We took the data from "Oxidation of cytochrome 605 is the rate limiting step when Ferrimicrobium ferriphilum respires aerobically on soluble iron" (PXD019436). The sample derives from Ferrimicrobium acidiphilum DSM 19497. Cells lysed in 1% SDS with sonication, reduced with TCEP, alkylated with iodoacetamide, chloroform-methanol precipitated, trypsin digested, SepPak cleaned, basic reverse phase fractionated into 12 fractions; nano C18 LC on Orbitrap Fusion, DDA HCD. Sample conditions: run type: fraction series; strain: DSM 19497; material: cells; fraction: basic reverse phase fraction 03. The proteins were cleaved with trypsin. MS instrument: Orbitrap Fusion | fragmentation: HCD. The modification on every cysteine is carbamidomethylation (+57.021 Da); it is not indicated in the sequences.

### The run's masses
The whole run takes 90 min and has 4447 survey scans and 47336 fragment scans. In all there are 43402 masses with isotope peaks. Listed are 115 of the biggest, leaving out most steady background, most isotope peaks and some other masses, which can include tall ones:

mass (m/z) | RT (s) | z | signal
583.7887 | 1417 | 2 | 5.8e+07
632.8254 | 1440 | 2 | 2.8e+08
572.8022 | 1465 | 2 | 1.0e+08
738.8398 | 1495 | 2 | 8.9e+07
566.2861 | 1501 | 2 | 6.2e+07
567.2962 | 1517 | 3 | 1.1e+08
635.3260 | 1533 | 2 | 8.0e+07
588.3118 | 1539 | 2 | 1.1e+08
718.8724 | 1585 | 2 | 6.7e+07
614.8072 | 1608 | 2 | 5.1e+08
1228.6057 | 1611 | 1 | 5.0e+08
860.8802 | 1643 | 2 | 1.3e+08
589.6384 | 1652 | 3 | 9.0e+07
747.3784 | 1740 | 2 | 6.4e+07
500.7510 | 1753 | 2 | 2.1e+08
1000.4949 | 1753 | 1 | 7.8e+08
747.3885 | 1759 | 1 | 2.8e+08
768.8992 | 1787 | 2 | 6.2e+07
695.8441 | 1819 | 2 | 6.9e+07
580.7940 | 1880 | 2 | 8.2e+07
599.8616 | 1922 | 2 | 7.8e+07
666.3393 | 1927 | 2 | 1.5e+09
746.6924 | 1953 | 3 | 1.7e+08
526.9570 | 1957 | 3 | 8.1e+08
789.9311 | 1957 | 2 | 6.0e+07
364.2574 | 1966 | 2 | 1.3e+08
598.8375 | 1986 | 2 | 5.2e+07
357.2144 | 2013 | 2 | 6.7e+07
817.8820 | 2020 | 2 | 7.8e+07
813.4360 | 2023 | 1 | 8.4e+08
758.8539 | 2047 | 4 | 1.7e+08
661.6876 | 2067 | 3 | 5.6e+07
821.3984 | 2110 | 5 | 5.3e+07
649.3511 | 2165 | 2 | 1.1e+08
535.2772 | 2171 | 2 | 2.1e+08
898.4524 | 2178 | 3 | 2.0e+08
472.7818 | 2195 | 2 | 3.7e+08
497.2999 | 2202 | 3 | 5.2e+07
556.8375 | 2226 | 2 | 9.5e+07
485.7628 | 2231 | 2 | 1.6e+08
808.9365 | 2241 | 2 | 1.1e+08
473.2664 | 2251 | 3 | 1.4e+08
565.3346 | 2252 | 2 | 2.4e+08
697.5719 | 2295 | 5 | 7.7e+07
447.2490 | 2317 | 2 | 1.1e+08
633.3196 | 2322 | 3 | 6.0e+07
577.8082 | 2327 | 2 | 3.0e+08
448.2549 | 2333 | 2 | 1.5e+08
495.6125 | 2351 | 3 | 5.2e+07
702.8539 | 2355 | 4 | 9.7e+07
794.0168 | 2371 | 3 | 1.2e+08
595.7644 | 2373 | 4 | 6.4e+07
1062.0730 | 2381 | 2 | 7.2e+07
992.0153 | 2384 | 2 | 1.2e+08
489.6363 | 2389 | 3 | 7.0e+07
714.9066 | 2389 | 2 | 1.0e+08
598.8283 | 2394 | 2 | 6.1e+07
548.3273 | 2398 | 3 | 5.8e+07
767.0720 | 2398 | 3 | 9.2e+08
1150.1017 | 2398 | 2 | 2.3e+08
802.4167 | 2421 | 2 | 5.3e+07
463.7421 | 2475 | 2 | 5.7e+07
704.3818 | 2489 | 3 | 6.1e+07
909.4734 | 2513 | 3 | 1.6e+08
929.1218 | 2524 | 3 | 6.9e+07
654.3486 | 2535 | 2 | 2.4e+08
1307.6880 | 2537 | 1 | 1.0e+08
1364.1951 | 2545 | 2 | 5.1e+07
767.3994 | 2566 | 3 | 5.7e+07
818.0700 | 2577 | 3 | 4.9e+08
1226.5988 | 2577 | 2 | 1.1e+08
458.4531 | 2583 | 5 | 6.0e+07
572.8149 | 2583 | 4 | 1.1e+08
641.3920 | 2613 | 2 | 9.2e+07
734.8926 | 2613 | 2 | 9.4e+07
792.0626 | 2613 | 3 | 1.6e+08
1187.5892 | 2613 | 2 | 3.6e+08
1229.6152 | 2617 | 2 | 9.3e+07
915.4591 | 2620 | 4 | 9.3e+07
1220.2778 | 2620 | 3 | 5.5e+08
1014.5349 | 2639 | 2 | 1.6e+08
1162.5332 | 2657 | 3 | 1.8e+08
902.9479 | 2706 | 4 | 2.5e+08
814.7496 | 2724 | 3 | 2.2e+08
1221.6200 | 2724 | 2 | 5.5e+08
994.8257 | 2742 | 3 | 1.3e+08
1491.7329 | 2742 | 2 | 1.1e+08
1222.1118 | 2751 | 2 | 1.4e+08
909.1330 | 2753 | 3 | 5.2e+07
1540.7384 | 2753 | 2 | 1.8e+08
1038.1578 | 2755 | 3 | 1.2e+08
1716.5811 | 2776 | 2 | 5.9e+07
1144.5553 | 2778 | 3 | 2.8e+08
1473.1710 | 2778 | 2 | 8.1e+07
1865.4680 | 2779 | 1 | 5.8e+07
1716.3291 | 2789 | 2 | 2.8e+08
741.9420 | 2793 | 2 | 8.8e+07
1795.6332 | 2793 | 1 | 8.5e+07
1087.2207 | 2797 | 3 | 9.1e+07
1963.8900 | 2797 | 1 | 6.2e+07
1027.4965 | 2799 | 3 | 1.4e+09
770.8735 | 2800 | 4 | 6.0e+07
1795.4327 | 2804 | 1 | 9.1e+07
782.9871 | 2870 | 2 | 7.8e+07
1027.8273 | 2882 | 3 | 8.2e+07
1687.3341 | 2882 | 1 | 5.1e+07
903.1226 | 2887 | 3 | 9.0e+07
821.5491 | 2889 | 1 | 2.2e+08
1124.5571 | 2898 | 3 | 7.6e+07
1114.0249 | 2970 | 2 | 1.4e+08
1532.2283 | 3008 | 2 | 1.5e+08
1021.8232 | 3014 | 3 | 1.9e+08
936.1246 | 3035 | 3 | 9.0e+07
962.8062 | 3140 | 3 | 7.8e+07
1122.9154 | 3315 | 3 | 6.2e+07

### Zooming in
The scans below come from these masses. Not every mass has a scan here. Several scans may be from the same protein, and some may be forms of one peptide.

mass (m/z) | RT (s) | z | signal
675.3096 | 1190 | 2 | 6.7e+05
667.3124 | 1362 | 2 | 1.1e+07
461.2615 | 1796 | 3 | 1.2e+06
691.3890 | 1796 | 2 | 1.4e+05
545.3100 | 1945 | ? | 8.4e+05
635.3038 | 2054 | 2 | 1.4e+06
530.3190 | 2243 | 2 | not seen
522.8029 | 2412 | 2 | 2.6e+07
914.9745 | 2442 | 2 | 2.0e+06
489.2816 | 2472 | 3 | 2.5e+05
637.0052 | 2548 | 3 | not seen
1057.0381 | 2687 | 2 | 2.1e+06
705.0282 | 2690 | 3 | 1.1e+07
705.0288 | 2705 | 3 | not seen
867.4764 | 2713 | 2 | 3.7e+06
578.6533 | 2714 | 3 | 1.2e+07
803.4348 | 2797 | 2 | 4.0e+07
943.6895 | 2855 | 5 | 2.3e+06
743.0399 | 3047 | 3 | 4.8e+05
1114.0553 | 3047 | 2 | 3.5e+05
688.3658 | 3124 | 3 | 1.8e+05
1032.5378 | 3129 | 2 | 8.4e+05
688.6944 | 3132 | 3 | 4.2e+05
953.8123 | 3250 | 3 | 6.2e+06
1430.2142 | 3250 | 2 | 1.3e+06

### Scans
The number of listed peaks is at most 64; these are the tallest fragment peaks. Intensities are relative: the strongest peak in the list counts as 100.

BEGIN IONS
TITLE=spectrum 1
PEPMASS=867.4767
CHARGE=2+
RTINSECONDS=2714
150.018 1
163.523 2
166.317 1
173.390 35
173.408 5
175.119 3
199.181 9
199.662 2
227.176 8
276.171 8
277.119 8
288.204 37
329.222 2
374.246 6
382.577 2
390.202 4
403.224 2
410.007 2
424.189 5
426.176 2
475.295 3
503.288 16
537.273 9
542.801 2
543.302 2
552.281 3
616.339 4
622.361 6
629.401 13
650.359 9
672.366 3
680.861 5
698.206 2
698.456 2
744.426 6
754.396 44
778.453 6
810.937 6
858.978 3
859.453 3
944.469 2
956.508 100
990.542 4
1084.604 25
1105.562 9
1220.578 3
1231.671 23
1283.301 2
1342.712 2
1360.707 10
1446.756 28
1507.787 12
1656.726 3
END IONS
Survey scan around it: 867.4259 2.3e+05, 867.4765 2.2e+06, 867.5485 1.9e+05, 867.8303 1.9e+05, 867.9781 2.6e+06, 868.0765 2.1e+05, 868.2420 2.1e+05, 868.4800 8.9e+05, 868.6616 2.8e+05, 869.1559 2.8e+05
Candidate peptides:
#1 LIFEFKPDDLIDLR | 0.99
Ions assigned:
mz,ion
175.119,y1
199.181,a2
227.176,b2
276.171,int(FK)
277.119,int(FE)
288.204,y2
374.246,b3
390.202,int(IFE)
424.189,int(FEF)
475.295,a4
503.288,b4
537.273,int(IFEF)
542.801,y9^2+
543.302,y9^2+ M+1
552.281,int(FEFK)
616.339,y10^2+
622.361,a5
629.401,y5
650.359,b5
680.861,y11^2+
744.426,y6
754.396,y12^2+
778.453,b6
810.937,y13^2+
859.453,y7
956.508,y8
1084.604,y9
1105.562,b9
1231.671,y10
1342.712,y11-18
1360.707,y11
1446.756,b12
1507.787,y12

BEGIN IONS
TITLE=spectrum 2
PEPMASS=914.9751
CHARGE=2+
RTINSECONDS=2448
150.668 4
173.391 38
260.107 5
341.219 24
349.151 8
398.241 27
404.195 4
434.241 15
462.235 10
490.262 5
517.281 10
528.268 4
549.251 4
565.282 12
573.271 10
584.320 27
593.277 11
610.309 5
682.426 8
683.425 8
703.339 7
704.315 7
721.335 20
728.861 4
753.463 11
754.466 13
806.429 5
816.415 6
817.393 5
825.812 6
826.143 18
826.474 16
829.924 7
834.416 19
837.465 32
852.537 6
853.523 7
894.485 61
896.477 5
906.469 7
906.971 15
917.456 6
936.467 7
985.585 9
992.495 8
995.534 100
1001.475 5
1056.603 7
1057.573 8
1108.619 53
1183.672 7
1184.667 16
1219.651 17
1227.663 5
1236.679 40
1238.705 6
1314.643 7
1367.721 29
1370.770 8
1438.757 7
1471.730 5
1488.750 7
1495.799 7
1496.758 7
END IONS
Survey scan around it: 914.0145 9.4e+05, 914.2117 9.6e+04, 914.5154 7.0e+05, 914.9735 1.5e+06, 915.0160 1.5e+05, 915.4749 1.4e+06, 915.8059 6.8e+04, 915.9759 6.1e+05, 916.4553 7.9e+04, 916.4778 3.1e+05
Candidate peptides:
#1 LGYGAMQITGPGVWGPPK | 0.99
Ions assigned:
mz,ion
260.107,int(MQ)
341.219,y3
349.151,int(GYGA)
398.241,y4
434.241,a5
462.235,b5
565.282,a6
584.320,y5
593.277,b6
704.315,b7-17
721.335,b7
806.429,a8
816.415,b8-18
817.393,b8-17
829.924,y16^2+
834.416,b8
837.465,y8
894.485,y9
906.469,prec-17^2+
917.456,b9-18
992.495,b10
995.534,y10
1108.619,y11
1219.651,y12-17
1236.679,y12
1367.721,y13
1438.757,y14

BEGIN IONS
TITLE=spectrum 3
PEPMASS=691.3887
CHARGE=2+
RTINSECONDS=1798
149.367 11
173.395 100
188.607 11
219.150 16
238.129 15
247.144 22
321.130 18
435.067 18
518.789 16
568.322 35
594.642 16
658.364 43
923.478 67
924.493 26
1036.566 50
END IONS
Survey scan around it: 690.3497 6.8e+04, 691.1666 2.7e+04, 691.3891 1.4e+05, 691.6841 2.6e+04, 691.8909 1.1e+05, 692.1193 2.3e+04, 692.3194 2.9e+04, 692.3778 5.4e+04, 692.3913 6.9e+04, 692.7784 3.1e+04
Candidate peptides:
#1 FVVLGAHGQLGQR | 0.90
Ions assigned:
mz,ion
219.150,a2
247.144,b2
518.789,y10^2+
568.322,y11^2+
658.364,y6
923.478,y9
1036.566,y10

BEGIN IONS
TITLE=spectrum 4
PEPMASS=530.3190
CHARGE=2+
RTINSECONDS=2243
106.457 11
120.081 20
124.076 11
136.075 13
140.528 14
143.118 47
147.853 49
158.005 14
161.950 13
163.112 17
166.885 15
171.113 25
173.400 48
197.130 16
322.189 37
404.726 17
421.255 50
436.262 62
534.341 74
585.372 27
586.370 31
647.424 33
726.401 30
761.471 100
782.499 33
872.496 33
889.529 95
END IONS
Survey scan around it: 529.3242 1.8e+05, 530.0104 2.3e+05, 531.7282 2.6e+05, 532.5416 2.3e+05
Candidate peptides:
#1 AVQNLLVFR | 0.99
Ions assigned:
mz,ion
120.081,F immonium
143.118,a2
171.113,b2
322.189,y2
421.255,y3
534.341,y4
647.424,y5
761.471,y6
872.496,y7-17
889.529,y7

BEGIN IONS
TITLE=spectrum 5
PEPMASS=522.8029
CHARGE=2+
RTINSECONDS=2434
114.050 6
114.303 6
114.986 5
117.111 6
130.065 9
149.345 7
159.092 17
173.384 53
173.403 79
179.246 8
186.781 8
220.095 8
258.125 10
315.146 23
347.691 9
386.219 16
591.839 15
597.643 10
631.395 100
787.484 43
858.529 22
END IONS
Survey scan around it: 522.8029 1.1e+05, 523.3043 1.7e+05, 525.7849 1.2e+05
Candidate peptides:
#1 WAGVPVFIR | 0.99
Ions assigned:
mz,ion
159.092,W immonium
258.125,b2
315.146,b3
631.395,y5
787.484,y7
858.529,y8

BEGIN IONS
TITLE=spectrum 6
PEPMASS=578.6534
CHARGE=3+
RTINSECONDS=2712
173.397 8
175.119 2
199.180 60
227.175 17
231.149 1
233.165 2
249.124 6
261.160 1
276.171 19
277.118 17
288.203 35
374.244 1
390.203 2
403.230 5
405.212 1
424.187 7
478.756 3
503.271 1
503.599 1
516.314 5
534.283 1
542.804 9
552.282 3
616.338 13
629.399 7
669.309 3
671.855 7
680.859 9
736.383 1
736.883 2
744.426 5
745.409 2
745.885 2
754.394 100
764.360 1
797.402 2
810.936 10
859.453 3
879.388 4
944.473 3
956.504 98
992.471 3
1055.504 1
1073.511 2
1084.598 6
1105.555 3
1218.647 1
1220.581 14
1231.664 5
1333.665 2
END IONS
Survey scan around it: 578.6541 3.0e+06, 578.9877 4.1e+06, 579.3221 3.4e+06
Same neutral mass as scan 1, at another charge and at about the same time. Shared peaks include that scan's y8, y9, y9^2+, y10, y10^2+, y11^2+, y12^2+ and y13^2+.
Candidate peptides:
#1 LIFEFKPDDLIDLR | 0.99
Ions assigned:
mz,ion
175.119,y1
199.180,a2
227.175,b2
233.165,int(IF-28)
249.124,int(FE-28)
261.160,int(IF)
276.171,int(FK)
277.118,int(FE)
288.203,y2
374.244,b3
390.203,int(IFE)
403.230,y3
405.212,int(EFK)
424.187,int(FEF)
478.756,y8^2+
516.314,y4
542.804,y9^2+
552.282,int(FEFK)
616.338,y10^2+
629.399,y5
669.309,int(PDDLID)
671.855,y11-18^2+
680.859,y11^2+
744.426,y6
745.885,y12-17^2+
754.394,y12^2+
810.936,y13^2+
859.453,y7
956.504,y8
1084.598,y9
1105.555,b9
1218.647,b10
1231.664,y10

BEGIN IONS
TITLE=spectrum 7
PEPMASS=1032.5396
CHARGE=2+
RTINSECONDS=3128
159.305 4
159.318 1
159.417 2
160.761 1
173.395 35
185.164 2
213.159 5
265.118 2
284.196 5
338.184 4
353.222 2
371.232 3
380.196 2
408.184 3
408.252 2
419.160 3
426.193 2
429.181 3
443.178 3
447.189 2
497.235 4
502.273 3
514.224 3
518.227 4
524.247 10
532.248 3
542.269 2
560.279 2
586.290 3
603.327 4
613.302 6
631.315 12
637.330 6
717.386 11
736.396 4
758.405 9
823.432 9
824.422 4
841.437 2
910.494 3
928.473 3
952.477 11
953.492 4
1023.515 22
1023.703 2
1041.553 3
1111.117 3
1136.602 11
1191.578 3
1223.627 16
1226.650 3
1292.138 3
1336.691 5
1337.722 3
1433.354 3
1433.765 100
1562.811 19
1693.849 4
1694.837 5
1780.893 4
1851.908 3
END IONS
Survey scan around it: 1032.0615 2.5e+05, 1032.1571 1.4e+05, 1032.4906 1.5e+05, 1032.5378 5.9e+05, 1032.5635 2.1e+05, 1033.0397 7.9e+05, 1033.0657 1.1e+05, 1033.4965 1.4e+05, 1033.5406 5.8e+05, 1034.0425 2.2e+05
Candidate peptides:
#1 VLASMEPLSLAESVLGQ[Deamidated]YR | 0.98
Ions assigned:
mz,ion
185.164,a2
213.159,b2
284.196,b3
338.184,y2
353.222,b4-18
371.232,b4
419.160,int(ASME)
502.273,b5
524.247,y4
560.279,y10-17^2+
613.302,b6-18
631.315,b6
637.330,y5
717.386,y13^2+
736.396,y6
823.432,y7
841.437,b8
928.473,b9
952.477,y8
1023.515,y9
1041.553,b10
1136.602,y10
1223.627,y11
1336.691,y12
1433.765,y13
1562.811,y14
1693.849,y15
1780.893,y16
1851.908,y17

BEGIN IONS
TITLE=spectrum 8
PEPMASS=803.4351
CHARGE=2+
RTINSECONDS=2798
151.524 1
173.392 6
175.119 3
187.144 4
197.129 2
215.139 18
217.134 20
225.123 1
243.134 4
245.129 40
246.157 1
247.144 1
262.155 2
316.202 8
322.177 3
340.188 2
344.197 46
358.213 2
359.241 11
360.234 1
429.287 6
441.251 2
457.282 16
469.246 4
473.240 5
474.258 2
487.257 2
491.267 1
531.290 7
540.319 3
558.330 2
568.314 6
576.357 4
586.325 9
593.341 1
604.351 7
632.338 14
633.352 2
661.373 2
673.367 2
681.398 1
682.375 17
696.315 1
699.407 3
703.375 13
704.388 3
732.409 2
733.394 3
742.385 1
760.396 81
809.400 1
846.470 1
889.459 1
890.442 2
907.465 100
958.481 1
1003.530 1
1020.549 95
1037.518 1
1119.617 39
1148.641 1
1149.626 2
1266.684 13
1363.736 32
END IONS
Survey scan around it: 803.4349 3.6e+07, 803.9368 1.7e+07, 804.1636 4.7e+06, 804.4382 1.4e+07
Candidate peptides:
#1 EIPFVLFGATGDLAR | 0.99
Ions assigned:
mz,ion
175.119,y1
215.139,a2
217.134,int(PF-28)
225.123,b2-18
243.134,b2
245.129,int(PF)
246.157,y2
247.144,int(FV)
322.177,b3-18
340.188,b3
344.197,int(PFV)
358.213,int(IPF)
359.241,y3
457.282,int(IPFV)
469.246,b4-18
487.257,b4
531.290,y5
558.330,a5
568.314,b5-18
586.325,b5
604.351,int(PFVLF)
632.338,y6
661.373,int(PFVLFG)
673.367,y13-18^2+
681.398,b6-18
682.375,y13^2+
699.407,b6
703.375,y7
742.385,y8-18
760.396,y8
846.470,b7
889.459,y9-18
890.442,y9-17
907.465,y9
1003.530,y10-17
1020.549,y10
1119.617,y11
1266.684,y12
1363.736,y13

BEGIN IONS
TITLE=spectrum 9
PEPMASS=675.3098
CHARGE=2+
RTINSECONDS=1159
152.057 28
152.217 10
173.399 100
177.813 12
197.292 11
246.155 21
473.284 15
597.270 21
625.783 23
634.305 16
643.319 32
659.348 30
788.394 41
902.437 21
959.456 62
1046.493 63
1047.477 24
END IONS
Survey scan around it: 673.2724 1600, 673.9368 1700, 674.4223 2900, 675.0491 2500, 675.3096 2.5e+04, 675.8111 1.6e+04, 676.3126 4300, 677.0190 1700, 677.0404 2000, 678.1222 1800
Candidate peptides:
#1 VGM[Oxidation]SGNEADQVAR | 0.99
Ions assigned:
mz,ion
246.155,y2
473.284,y4
597.270,y11^2+
625.783,y12^2+
659.348,y6
788.394,y7
902.437,y8
959.456,y9
1046.493,y10

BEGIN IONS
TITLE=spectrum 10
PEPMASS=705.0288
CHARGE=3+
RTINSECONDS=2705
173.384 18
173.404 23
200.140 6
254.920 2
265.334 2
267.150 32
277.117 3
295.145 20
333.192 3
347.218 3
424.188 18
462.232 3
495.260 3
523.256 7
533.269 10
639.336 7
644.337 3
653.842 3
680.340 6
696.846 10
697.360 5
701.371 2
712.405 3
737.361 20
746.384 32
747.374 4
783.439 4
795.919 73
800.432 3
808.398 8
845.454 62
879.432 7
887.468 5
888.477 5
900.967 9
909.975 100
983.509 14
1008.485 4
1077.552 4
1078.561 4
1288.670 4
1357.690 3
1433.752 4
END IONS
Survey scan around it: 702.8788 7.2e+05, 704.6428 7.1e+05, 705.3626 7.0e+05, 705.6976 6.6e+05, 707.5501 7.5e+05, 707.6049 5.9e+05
Candidate peptides:
#1 FFEVVVDRLEAAGFAETGR | 0.99
Ions assigned:
mz,ion
267.150,a2
277.117,int(FE)
295.145,b2
333.192,y3
424.188,b3
462.232,y4
495.260,a4
523.256,b4
533.269,y5
639.336,y12^2+
644.337,b11-18^2+
680.340,y6
696.846,y13^2+
737.361,y7
746.384,y14^2+
795.919,y15^2+
808.398,y8
845.454,y16^2+
879.432,y9
900.967,y17-18^2+
909.975,y17^2+
983.509,y18^2+
1008.485,y10
1288.670,b11-17
1433.752,b13

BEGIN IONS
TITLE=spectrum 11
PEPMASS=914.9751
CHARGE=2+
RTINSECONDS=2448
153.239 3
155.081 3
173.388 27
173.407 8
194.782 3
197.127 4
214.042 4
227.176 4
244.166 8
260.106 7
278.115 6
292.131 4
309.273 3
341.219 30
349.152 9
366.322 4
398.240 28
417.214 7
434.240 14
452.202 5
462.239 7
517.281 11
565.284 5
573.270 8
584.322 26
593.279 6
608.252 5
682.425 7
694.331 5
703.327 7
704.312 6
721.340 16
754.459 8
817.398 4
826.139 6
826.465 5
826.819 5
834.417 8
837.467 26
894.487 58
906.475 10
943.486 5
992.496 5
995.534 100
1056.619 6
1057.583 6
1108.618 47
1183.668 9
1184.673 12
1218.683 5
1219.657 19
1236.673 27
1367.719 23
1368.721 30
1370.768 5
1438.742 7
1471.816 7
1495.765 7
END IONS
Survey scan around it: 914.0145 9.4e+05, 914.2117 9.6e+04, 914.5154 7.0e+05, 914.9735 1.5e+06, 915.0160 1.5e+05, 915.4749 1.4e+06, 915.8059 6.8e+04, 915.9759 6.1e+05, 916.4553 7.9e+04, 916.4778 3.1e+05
Same precursor as scan 2 and at about the same time. The peaks in common include that scan's y5, y8, y9, y10, y11, y12, y13 and y14.
Candidate peptides:
#1 LGYGAMQITGPGVWGPPK | 0.99
Ions assigned:
mz,ion
155.081,int(GP)
244.166,y2
260.106,int(MQ)
278.115,int(GYG)
292.131,int(YGA)
341.219,y3
349.152,int(GYGA)
398.240,y4
434.240,a5
462.239,b5
565.284,a6
584.322,y5
593.279,b6
703.327,b7-18
704.312,b7-17
721.340,b7
817.398,b8-17
834.417,b8
837.467,y8
894.487,y9
906.475,prec-17^2+
992.496,b10
995.534,y10
1108.618,y11
1218.683,y12-18
1219.657,y12-17
1236.673,y12
1367.719,y13
1368.721,y13 M+1
1438.742,y14
1495.765,y15

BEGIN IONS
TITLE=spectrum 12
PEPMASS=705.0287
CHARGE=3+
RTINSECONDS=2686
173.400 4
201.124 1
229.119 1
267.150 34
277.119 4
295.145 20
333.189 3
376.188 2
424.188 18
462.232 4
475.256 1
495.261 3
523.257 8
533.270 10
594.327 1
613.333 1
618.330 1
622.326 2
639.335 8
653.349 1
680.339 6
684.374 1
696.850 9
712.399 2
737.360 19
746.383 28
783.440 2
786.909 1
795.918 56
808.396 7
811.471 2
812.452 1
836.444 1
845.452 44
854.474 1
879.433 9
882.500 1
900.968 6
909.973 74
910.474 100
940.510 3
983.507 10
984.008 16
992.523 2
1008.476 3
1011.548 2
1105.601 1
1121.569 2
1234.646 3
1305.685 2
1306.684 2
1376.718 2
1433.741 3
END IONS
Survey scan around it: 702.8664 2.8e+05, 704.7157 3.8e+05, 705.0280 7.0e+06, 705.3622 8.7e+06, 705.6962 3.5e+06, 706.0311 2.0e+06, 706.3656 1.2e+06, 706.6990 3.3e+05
Same precursor as scan 10 and at about the same time. Recurring here: that scan's y10, y12^2+, y13^2+, y14^2+, y15^2+, y16^2+, y17^2+ and y18^2+.
Candidate peptides:
#1 FFEVVVDRLEAAGFAETGR | 0.99
Ions assigned:
mz,ion
201.124,int(EV-28)
229.119,int(EV)
267.150,a2
277.119,int(FE)
295.145,b2
333.189,y3
376.188,int(FEV)
424.188,b3
462.232,y4
475.256,int(FEVV)
495.261,a4
523.257,b4
533.270,y5
594.327,a5
622.326,b5
639.335,y12^2+
653.349,b11^2+
680.339,y6
696.850,y13^2+
737.360,y7
746.383,y14^2+
786.909,y15-18^2+
795.918,y15^2+
808.396,y8
836.444,y16-18^2+
845.452,y16^2+
879.433,y9
900.968,y17-18^2+
909.973,y17^2+
910.474,y17^2+ M+1
983.507,y18^2+
984.008,y18^2+ M+1
992.523,b8
1008.476,y10
1105.601,b9
1121.569,y11
1234.646,b10
1305.685,b11
1306.684,b11 M+1
1376.718,b12
1433.741,b13

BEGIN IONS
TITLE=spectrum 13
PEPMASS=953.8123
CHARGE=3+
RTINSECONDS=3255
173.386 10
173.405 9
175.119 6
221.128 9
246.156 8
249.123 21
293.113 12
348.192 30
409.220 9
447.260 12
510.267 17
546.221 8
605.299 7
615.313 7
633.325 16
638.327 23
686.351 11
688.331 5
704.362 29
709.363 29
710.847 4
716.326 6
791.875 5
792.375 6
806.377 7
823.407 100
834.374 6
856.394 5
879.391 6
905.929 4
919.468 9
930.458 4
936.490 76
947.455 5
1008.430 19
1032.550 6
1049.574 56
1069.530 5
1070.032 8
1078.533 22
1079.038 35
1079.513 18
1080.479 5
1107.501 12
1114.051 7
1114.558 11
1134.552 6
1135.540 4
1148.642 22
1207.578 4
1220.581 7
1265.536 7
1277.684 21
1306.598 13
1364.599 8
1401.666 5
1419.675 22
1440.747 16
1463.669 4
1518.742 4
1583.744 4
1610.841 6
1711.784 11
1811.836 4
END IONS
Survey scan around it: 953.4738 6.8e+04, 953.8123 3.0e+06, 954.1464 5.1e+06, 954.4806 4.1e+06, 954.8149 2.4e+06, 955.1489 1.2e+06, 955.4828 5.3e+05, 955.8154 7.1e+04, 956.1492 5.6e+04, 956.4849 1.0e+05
Candidate peptides:
#1 TFVVGEAPEGFDGLYEVLLNAQTYAR | 0.99
Ions assigned:
mz,ion
175.119,y1
221.128,a2
246.156,y2
249.123,b2
293.113,int(YE)
348.192,b3
409.220,y3
447.260,b4
510.267,y4
546.221,int(PEGFD)
615.313,b6-18
633.325,b6
638.327,y5
686.351,b7-18
704.362,b7
709.363,y6
806.377,y7-17
823.407,y7
919.468,y8-17
930.458,b9
936.490,y8
1032.550,y9-17
1049.574,y9
1069.530,y19-18^2+
1070.032,y19-17^2+
1078.533,y19^2+
1079.038,y19^2+ M+1
1114.051,y20^2+
1114.558,y20^2+ M+1
1134.552,b11
1148.642,y10
1277.684,y11
1306.598,b13
1401.666,b14-18
1419.675,b14
1440.747,y12
1610.841,y14
1711.784,b16

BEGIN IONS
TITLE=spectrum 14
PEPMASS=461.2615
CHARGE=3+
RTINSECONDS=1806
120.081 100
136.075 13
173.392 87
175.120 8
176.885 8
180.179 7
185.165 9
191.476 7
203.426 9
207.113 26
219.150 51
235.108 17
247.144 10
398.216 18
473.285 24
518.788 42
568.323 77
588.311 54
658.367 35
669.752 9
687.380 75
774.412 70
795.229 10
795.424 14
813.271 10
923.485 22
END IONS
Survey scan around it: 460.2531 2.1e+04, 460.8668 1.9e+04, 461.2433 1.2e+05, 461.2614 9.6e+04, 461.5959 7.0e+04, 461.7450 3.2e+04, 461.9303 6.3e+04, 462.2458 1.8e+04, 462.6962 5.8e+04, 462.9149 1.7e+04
Same neutral mass as scan 3, at another charge and at about the same time. Recurring here: that scan's b2, y6, y9, y10^2+ and y11^2+.
Candidate peptides:
#1 FVVLGAHGQLGQR | 0.99
Ions assigned:
mz,ion
120.081,F immonium
175.120,y1
219.150,a2
247.144,b2
398.216,y7^2+
473.285,y4
518.788,y10^2+
568.323,y11^2+
658.367,y6
795.424,y7
923.485,y9

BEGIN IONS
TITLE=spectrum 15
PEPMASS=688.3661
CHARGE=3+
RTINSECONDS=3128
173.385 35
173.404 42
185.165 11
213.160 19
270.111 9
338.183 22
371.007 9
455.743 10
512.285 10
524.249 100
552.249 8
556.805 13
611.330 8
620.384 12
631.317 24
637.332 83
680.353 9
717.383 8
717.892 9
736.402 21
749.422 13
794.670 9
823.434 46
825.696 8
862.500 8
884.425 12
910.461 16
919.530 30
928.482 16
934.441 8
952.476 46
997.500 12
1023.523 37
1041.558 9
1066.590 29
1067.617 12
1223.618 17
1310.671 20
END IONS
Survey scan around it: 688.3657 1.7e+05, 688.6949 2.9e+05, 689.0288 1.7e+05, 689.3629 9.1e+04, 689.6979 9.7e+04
Relative to scan 7, the neutral mass is about 0.99 Da lighter. Shared peaks include that scan's b2, b6, b9, b10 and y2.
Candidate peptides:
#1 VLASMEPLSLAESVLGQYR | 0.90
Ions assigned:
mz,ion
185.165,a2
213.160,b2
338.183,y2
631.317,b6
823.434,b8-18
928.482,b9
1041.558,b10
1310.671,b13-18

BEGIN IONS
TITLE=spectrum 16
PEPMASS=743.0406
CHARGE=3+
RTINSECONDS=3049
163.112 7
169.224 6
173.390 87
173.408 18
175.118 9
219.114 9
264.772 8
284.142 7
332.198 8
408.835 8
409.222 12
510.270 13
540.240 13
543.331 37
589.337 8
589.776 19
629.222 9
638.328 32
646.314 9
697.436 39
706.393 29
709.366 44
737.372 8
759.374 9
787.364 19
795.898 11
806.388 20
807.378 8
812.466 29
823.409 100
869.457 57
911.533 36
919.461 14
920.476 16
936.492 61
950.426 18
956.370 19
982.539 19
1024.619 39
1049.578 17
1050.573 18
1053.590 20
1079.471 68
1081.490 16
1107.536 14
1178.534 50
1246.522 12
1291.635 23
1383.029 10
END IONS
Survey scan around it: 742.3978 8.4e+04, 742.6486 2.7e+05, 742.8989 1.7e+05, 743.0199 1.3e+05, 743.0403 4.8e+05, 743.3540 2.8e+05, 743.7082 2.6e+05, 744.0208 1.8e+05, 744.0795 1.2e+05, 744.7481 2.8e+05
Compared with scan 13, this peptide measures about 632.32 Da lighter. Shared peaks include that scan's y1, y3, y4, y5, y6, y7, y8 and y9. Shifted by that mass: that scan's b14 to 787.364 (b8 here), b16 to 1079.471 (b10 here).
Candidate peptides:
#1 APEGFDGLYEVLLNAQTYAR | 0.99
Ions assigned:
mz,ion
175.118,y1
409.222,y3
510.270,y4
638.328,y5
709.366,y6
737.372,prec-17^3+
759.374,a8
787.364,b8
806.388,y7-17
823.409,y7
919.461,y8-17
936.492,y8
950.426,b9
1049.578,y9
1050.573,y9 M+1
1079.471,b10
1178.534,b11
1291.635,b12

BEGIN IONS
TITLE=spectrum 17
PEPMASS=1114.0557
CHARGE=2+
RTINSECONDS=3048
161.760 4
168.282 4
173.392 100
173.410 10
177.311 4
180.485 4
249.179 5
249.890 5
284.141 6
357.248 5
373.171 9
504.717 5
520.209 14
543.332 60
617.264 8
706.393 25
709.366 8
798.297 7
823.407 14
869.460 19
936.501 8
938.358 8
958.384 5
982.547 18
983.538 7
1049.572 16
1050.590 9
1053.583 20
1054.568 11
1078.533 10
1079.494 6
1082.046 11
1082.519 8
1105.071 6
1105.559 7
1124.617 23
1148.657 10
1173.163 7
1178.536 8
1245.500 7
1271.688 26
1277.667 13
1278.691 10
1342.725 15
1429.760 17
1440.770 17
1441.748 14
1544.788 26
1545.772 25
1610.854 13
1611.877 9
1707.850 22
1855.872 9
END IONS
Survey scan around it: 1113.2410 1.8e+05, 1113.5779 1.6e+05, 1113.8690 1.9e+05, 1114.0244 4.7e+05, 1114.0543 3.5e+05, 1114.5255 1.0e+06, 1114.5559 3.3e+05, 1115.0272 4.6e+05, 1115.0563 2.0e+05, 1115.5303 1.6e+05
Same neutral mass as scan 16, in a different charge state and at about the same time. Shared peaks include scan 16's b11, y6, y7, y8 and y9.
Candidate peptides:
#1 APEGFDGLYEVLLNAQTYAR | 0.90
Ions assigned:
mz,ion
617.264,b6
709.366,y6
823.407,y7
936.501,y8
1049.572,y9
1078.533,y19^2+
1105.071,prec-18^2+
1105.559,prec-17^2+
1148.657,y10
1178.536,b11
1277.667,y11
1440.770,y12
1610.854,y14
1707.850,y15-18

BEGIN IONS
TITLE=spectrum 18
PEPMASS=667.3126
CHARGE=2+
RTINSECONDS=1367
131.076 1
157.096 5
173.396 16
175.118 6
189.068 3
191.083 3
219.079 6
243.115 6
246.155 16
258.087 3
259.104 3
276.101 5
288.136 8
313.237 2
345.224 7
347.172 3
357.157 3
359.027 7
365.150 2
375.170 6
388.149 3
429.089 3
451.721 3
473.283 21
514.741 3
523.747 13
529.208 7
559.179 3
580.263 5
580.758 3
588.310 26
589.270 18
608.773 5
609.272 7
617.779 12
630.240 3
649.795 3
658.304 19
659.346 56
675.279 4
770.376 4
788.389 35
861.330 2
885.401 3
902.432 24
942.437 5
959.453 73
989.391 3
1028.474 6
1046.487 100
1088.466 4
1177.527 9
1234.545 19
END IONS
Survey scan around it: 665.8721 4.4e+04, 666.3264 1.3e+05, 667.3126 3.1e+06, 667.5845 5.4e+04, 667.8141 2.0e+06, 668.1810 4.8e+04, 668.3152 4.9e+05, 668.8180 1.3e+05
Against scan 9, the neutral mass is about 15.99 Da lighter. Recurring here: scan 9's y2, y4, y6, y7, y8, y9 and y10. Moved by the same mass, divided by the ion's charge: scan 9's y11^2+ to 589.270, y12^2+ to 617.779.
Candidate peptides:
#1 VGMSGNEADQVAR | 0.99
Ions assigned:
mz,ion
157.096,b2
175.118,y1
189.068,int(GM)
191.083,int(MS-28)
219.079,int(MS)
246.155,y2
259.104,int(SGN)
276.101,int(GMS)
288.136,b3
345.224,y3
347.172,a4
357.157,b4-18
375.170,b4
388.149,int(SGNE)
451.721,y8^2+
473.283,y4
514.741,y10-18^2+
523.747,y10^2+
529.208,b6-17
580.263,y11-18^2+
580.758,y11-17^2+
588.310,y5
589.270,y11^2+
608.773,y12-18^2+
609.272,y12-18^2+ M+1
617.779,y12^2+
658.304,prec-18^2+
659.346,y6
675.279,b7
770.376,y7-18
788.389,y7
885.401,y8-17
902.432,y8
959.453,y9
989.391,b10
1028.474,y10-18
1046.487,y10
1088.466,b11
1177.527,y11
1234.545,y12

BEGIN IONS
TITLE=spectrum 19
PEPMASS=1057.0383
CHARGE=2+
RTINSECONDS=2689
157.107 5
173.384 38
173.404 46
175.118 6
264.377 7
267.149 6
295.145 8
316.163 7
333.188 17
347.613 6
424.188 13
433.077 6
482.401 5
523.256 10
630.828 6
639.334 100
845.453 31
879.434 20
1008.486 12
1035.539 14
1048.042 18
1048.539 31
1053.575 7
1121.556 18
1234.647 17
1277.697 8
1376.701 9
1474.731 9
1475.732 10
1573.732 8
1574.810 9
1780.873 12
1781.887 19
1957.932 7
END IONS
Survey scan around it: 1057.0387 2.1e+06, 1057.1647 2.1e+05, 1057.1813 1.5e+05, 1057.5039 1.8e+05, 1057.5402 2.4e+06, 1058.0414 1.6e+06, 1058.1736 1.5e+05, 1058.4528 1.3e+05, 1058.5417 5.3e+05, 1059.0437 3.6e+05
Same neutral mass as scan 12, in a different charge state and at about the same time. Shared peaks include that scan's b4, b10, y3, y9, y10, y11, y12^2+ and y16^2+.
Candidate peptides:
#1 FFEVVVDRLEAAGFAETGR | 0.99
Ions assigned:
mz,ion
157.107,y1-18
175.118,y1
267.149,a2
295.145,b2
316.163,y3-17
333.188,y3
424.188,b3
523.256,b4
630.828,y12-17^2+
639.334,y12^2+
845.453,y16^2+
879.434,y9
1008.486,y10
1048.042,prec-18^2+
1048.539,prec-17^2+
1121.556,y11
1234.647,b10
1474.731,y14-17
1475.732,y14-17 M+1
1780.873,b16
1781.887,b16 M+1

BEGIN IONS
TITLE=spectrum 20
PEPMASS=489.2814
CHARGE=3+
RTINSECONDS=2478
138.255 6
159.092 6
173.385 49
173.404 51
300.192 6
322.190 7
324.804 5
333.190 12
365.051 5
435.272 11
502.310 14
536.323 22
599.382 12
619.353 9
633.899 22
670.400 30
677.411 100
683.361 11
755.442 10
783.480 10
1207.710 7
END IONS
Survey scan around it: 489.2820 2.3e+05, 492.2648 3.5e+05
Candidate peptides:
#1 KM[Oxidation]LLPALM[Oxidation]TLFR | 0.99
Ions assigned:
mz,ion
322.190,y2
435.272,y3
502.310,b4
536.323,y4
670.400,b6
683.361,y5
783.480,b7

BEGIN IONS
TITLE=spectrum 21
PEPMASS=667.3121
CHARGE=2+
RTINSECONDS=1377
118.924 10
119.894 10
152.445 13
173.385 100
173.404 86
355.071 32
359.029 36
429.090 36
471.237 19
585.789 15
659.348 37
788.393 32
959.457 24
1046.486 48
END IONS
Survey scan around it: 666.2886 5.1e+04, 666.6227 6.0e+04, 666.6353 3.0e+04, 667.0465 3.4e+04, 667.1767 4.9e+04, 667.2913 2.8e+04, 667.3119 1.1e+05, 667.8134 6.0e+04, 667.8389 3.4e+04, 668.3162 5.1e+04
The same precursor as scan 18 and at about the same time. Shared peaks include scan 18's y6, y7, y9 and y10.
Candidate peptides:
#1 VGMSGNEADQVAR | 0.90
Ions assigned:
mz,ion
659.348,y6
788.393,y7
959.457,y9
1046.486,y10

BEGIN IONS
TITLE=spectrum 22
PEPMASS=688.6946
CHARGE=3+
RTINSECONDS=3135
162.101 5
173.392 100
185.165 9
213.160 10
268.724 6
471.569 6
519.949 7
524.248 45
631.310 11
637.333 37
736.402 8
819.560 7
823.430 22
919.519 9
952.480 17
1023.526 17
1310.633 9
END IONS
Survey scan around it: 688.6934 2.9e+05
The same neutral mass as scan 7, at another charge and at about the same time. Shared peaks include scan 7's b2, b6, y4, y5, y6, y7, y8 and y9.
Candidate peptides:
#1 VLASMEPLSLAESVLGQ[Deamidated]YR | 0.85
Ions assigned:
mz,ion
185.165,a2
213.160,b2
524.248,y4
631.310,b6
637.333,y5
736.402,y6
823.430,y7
952.480,y8
1023.526,y9

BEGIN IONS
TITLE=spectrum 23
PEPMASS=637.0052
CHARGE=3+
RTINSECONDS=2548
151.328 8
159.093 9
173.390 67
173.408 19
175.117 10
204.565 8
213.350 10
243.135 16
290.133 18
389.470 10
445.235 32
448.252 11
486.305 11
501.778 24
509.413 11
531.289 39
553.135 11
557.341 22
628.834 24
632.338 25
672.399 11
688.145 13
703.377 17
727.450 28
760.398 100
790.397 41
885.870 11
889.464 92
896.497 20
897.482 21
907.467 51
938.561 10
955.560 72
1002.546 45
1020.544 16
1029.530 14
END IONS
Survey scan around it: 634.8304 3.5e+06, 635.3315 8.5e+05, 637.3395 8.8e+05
Relative to scan 8, this peptide measures about 303.14 Da heavier. Shared peaks include scan 8's y1, y5, y6, y7, y8, y9 and y10. Moved by the same mass: scan 8's b4 to 790.397 (b6 here), b5 to 889.464 (b7 here), b6 to 1002.546 (b8 here).
Candidate peptides:
#1 M[Oxidation]REIPFVLFGATGDLAR | 0.99
Ions assigned:
mz,ion
175.117,y1
243.135,int(EI)
445.235,b7^2+
501.778,b8^2+
531.289,y5
632.338,y6
703.377,y7
760.398,y8
790.397,b6
889.464,b7
907.467,y9
1002.546,b8
1020.544,y10

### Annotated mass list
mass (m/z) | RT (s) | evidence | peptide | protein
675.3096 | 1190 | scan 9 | VGM[Oxidation]SGNEADQVAR | Putative peptidase (A0A0D8FXW7)
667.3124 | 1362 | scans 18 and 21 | VGMSGNEADQVAR | Putative peptidase (A0A0D8FXW7)
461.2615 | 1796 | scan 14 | FVVLGAHGQLGQR | rfbD
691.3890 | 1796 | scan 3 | FVVLGAHGQLGQR | rfbD
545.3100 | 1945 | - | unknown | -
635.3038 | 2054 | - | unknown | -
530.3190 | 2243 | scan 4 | AVQNLLVFR | zwf1
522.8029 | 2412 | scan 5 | WAGVPVFIR | zwf1
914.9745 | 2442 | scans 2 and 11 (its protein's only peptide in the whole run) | LGYGAMQITGPGVWGPPK | ydbC1 (rests on one peptide)
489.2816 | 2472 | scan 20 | KM[Oxidation]LLPALM[Oxidation]TLFR | zwf1
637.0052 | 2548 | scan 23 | M[Oxidation]REIPFVLFGATGDLAR | zwf1
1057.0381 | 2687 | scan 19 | FFEVVVDRLEAAGFAETGR | zwf1
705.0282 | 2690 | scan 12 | FFEVVVDRLEAAGFAETGR | zwf1
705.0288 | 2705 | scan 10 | FFEVVVDRLEAAGFAETGR | zwf1
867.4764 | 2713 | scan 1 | LIFEFKPDDLIDLR | zwf1
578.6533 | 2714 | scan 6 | LIFEFKPDDLIDLR | zwf1
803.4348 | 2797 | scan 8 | EIPFVLFGATGDLAR | zwf1
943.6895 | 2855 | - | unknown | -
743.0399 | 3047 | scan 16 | APEGFDGLYEVLLNAQTYAR | Putative peptidase (A0A0D8FXW7)
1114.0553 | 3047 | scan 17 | APEGFDGLYEVLLNAQTYAR | Putative peptidase (A0A0D8FXW7)
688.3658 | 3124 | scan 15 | VLASMEPLSLAESVLGQYR | zwf1
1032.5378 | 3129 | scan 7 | VLASMEPLSLAESVLGQ[Deamidated]YR | zwf1
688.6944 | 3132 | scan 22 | VLASMEPLSLAESVLGQ[Deamidated]YR | zwf1
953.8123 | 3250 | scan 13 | TFVVGEAPEGFDGLYEVLLNAQTYAR | Putative peptidase (A0A0D8FXW7)
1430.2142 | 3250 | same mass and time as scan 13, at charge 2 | TFVVGEAPEGFDGLYEVLLNAQTYAR | Putative peptidase (A0A0D8FXW7)

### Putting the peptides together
- Scans 1, 4, 5, 6, 7, 8, 10, 12, 15, 19, 20, 22 and 23: 8 peptides of Glucose-6-phosphate 1-dehydrogenase (zwf1, A0A0D8FXE6). These scans cover residues 1-29, 113-131, 172-180, 256-274, 303-311 and 349-362 of its 455 residues.
- Scans 9, 13, 16, 17, 18 and 21: 3 peptides of Putative peptidase (FEAC_01050, A0A0D8FXW7). These scans cover residues 248-273 and 278-290 of its 374 residues.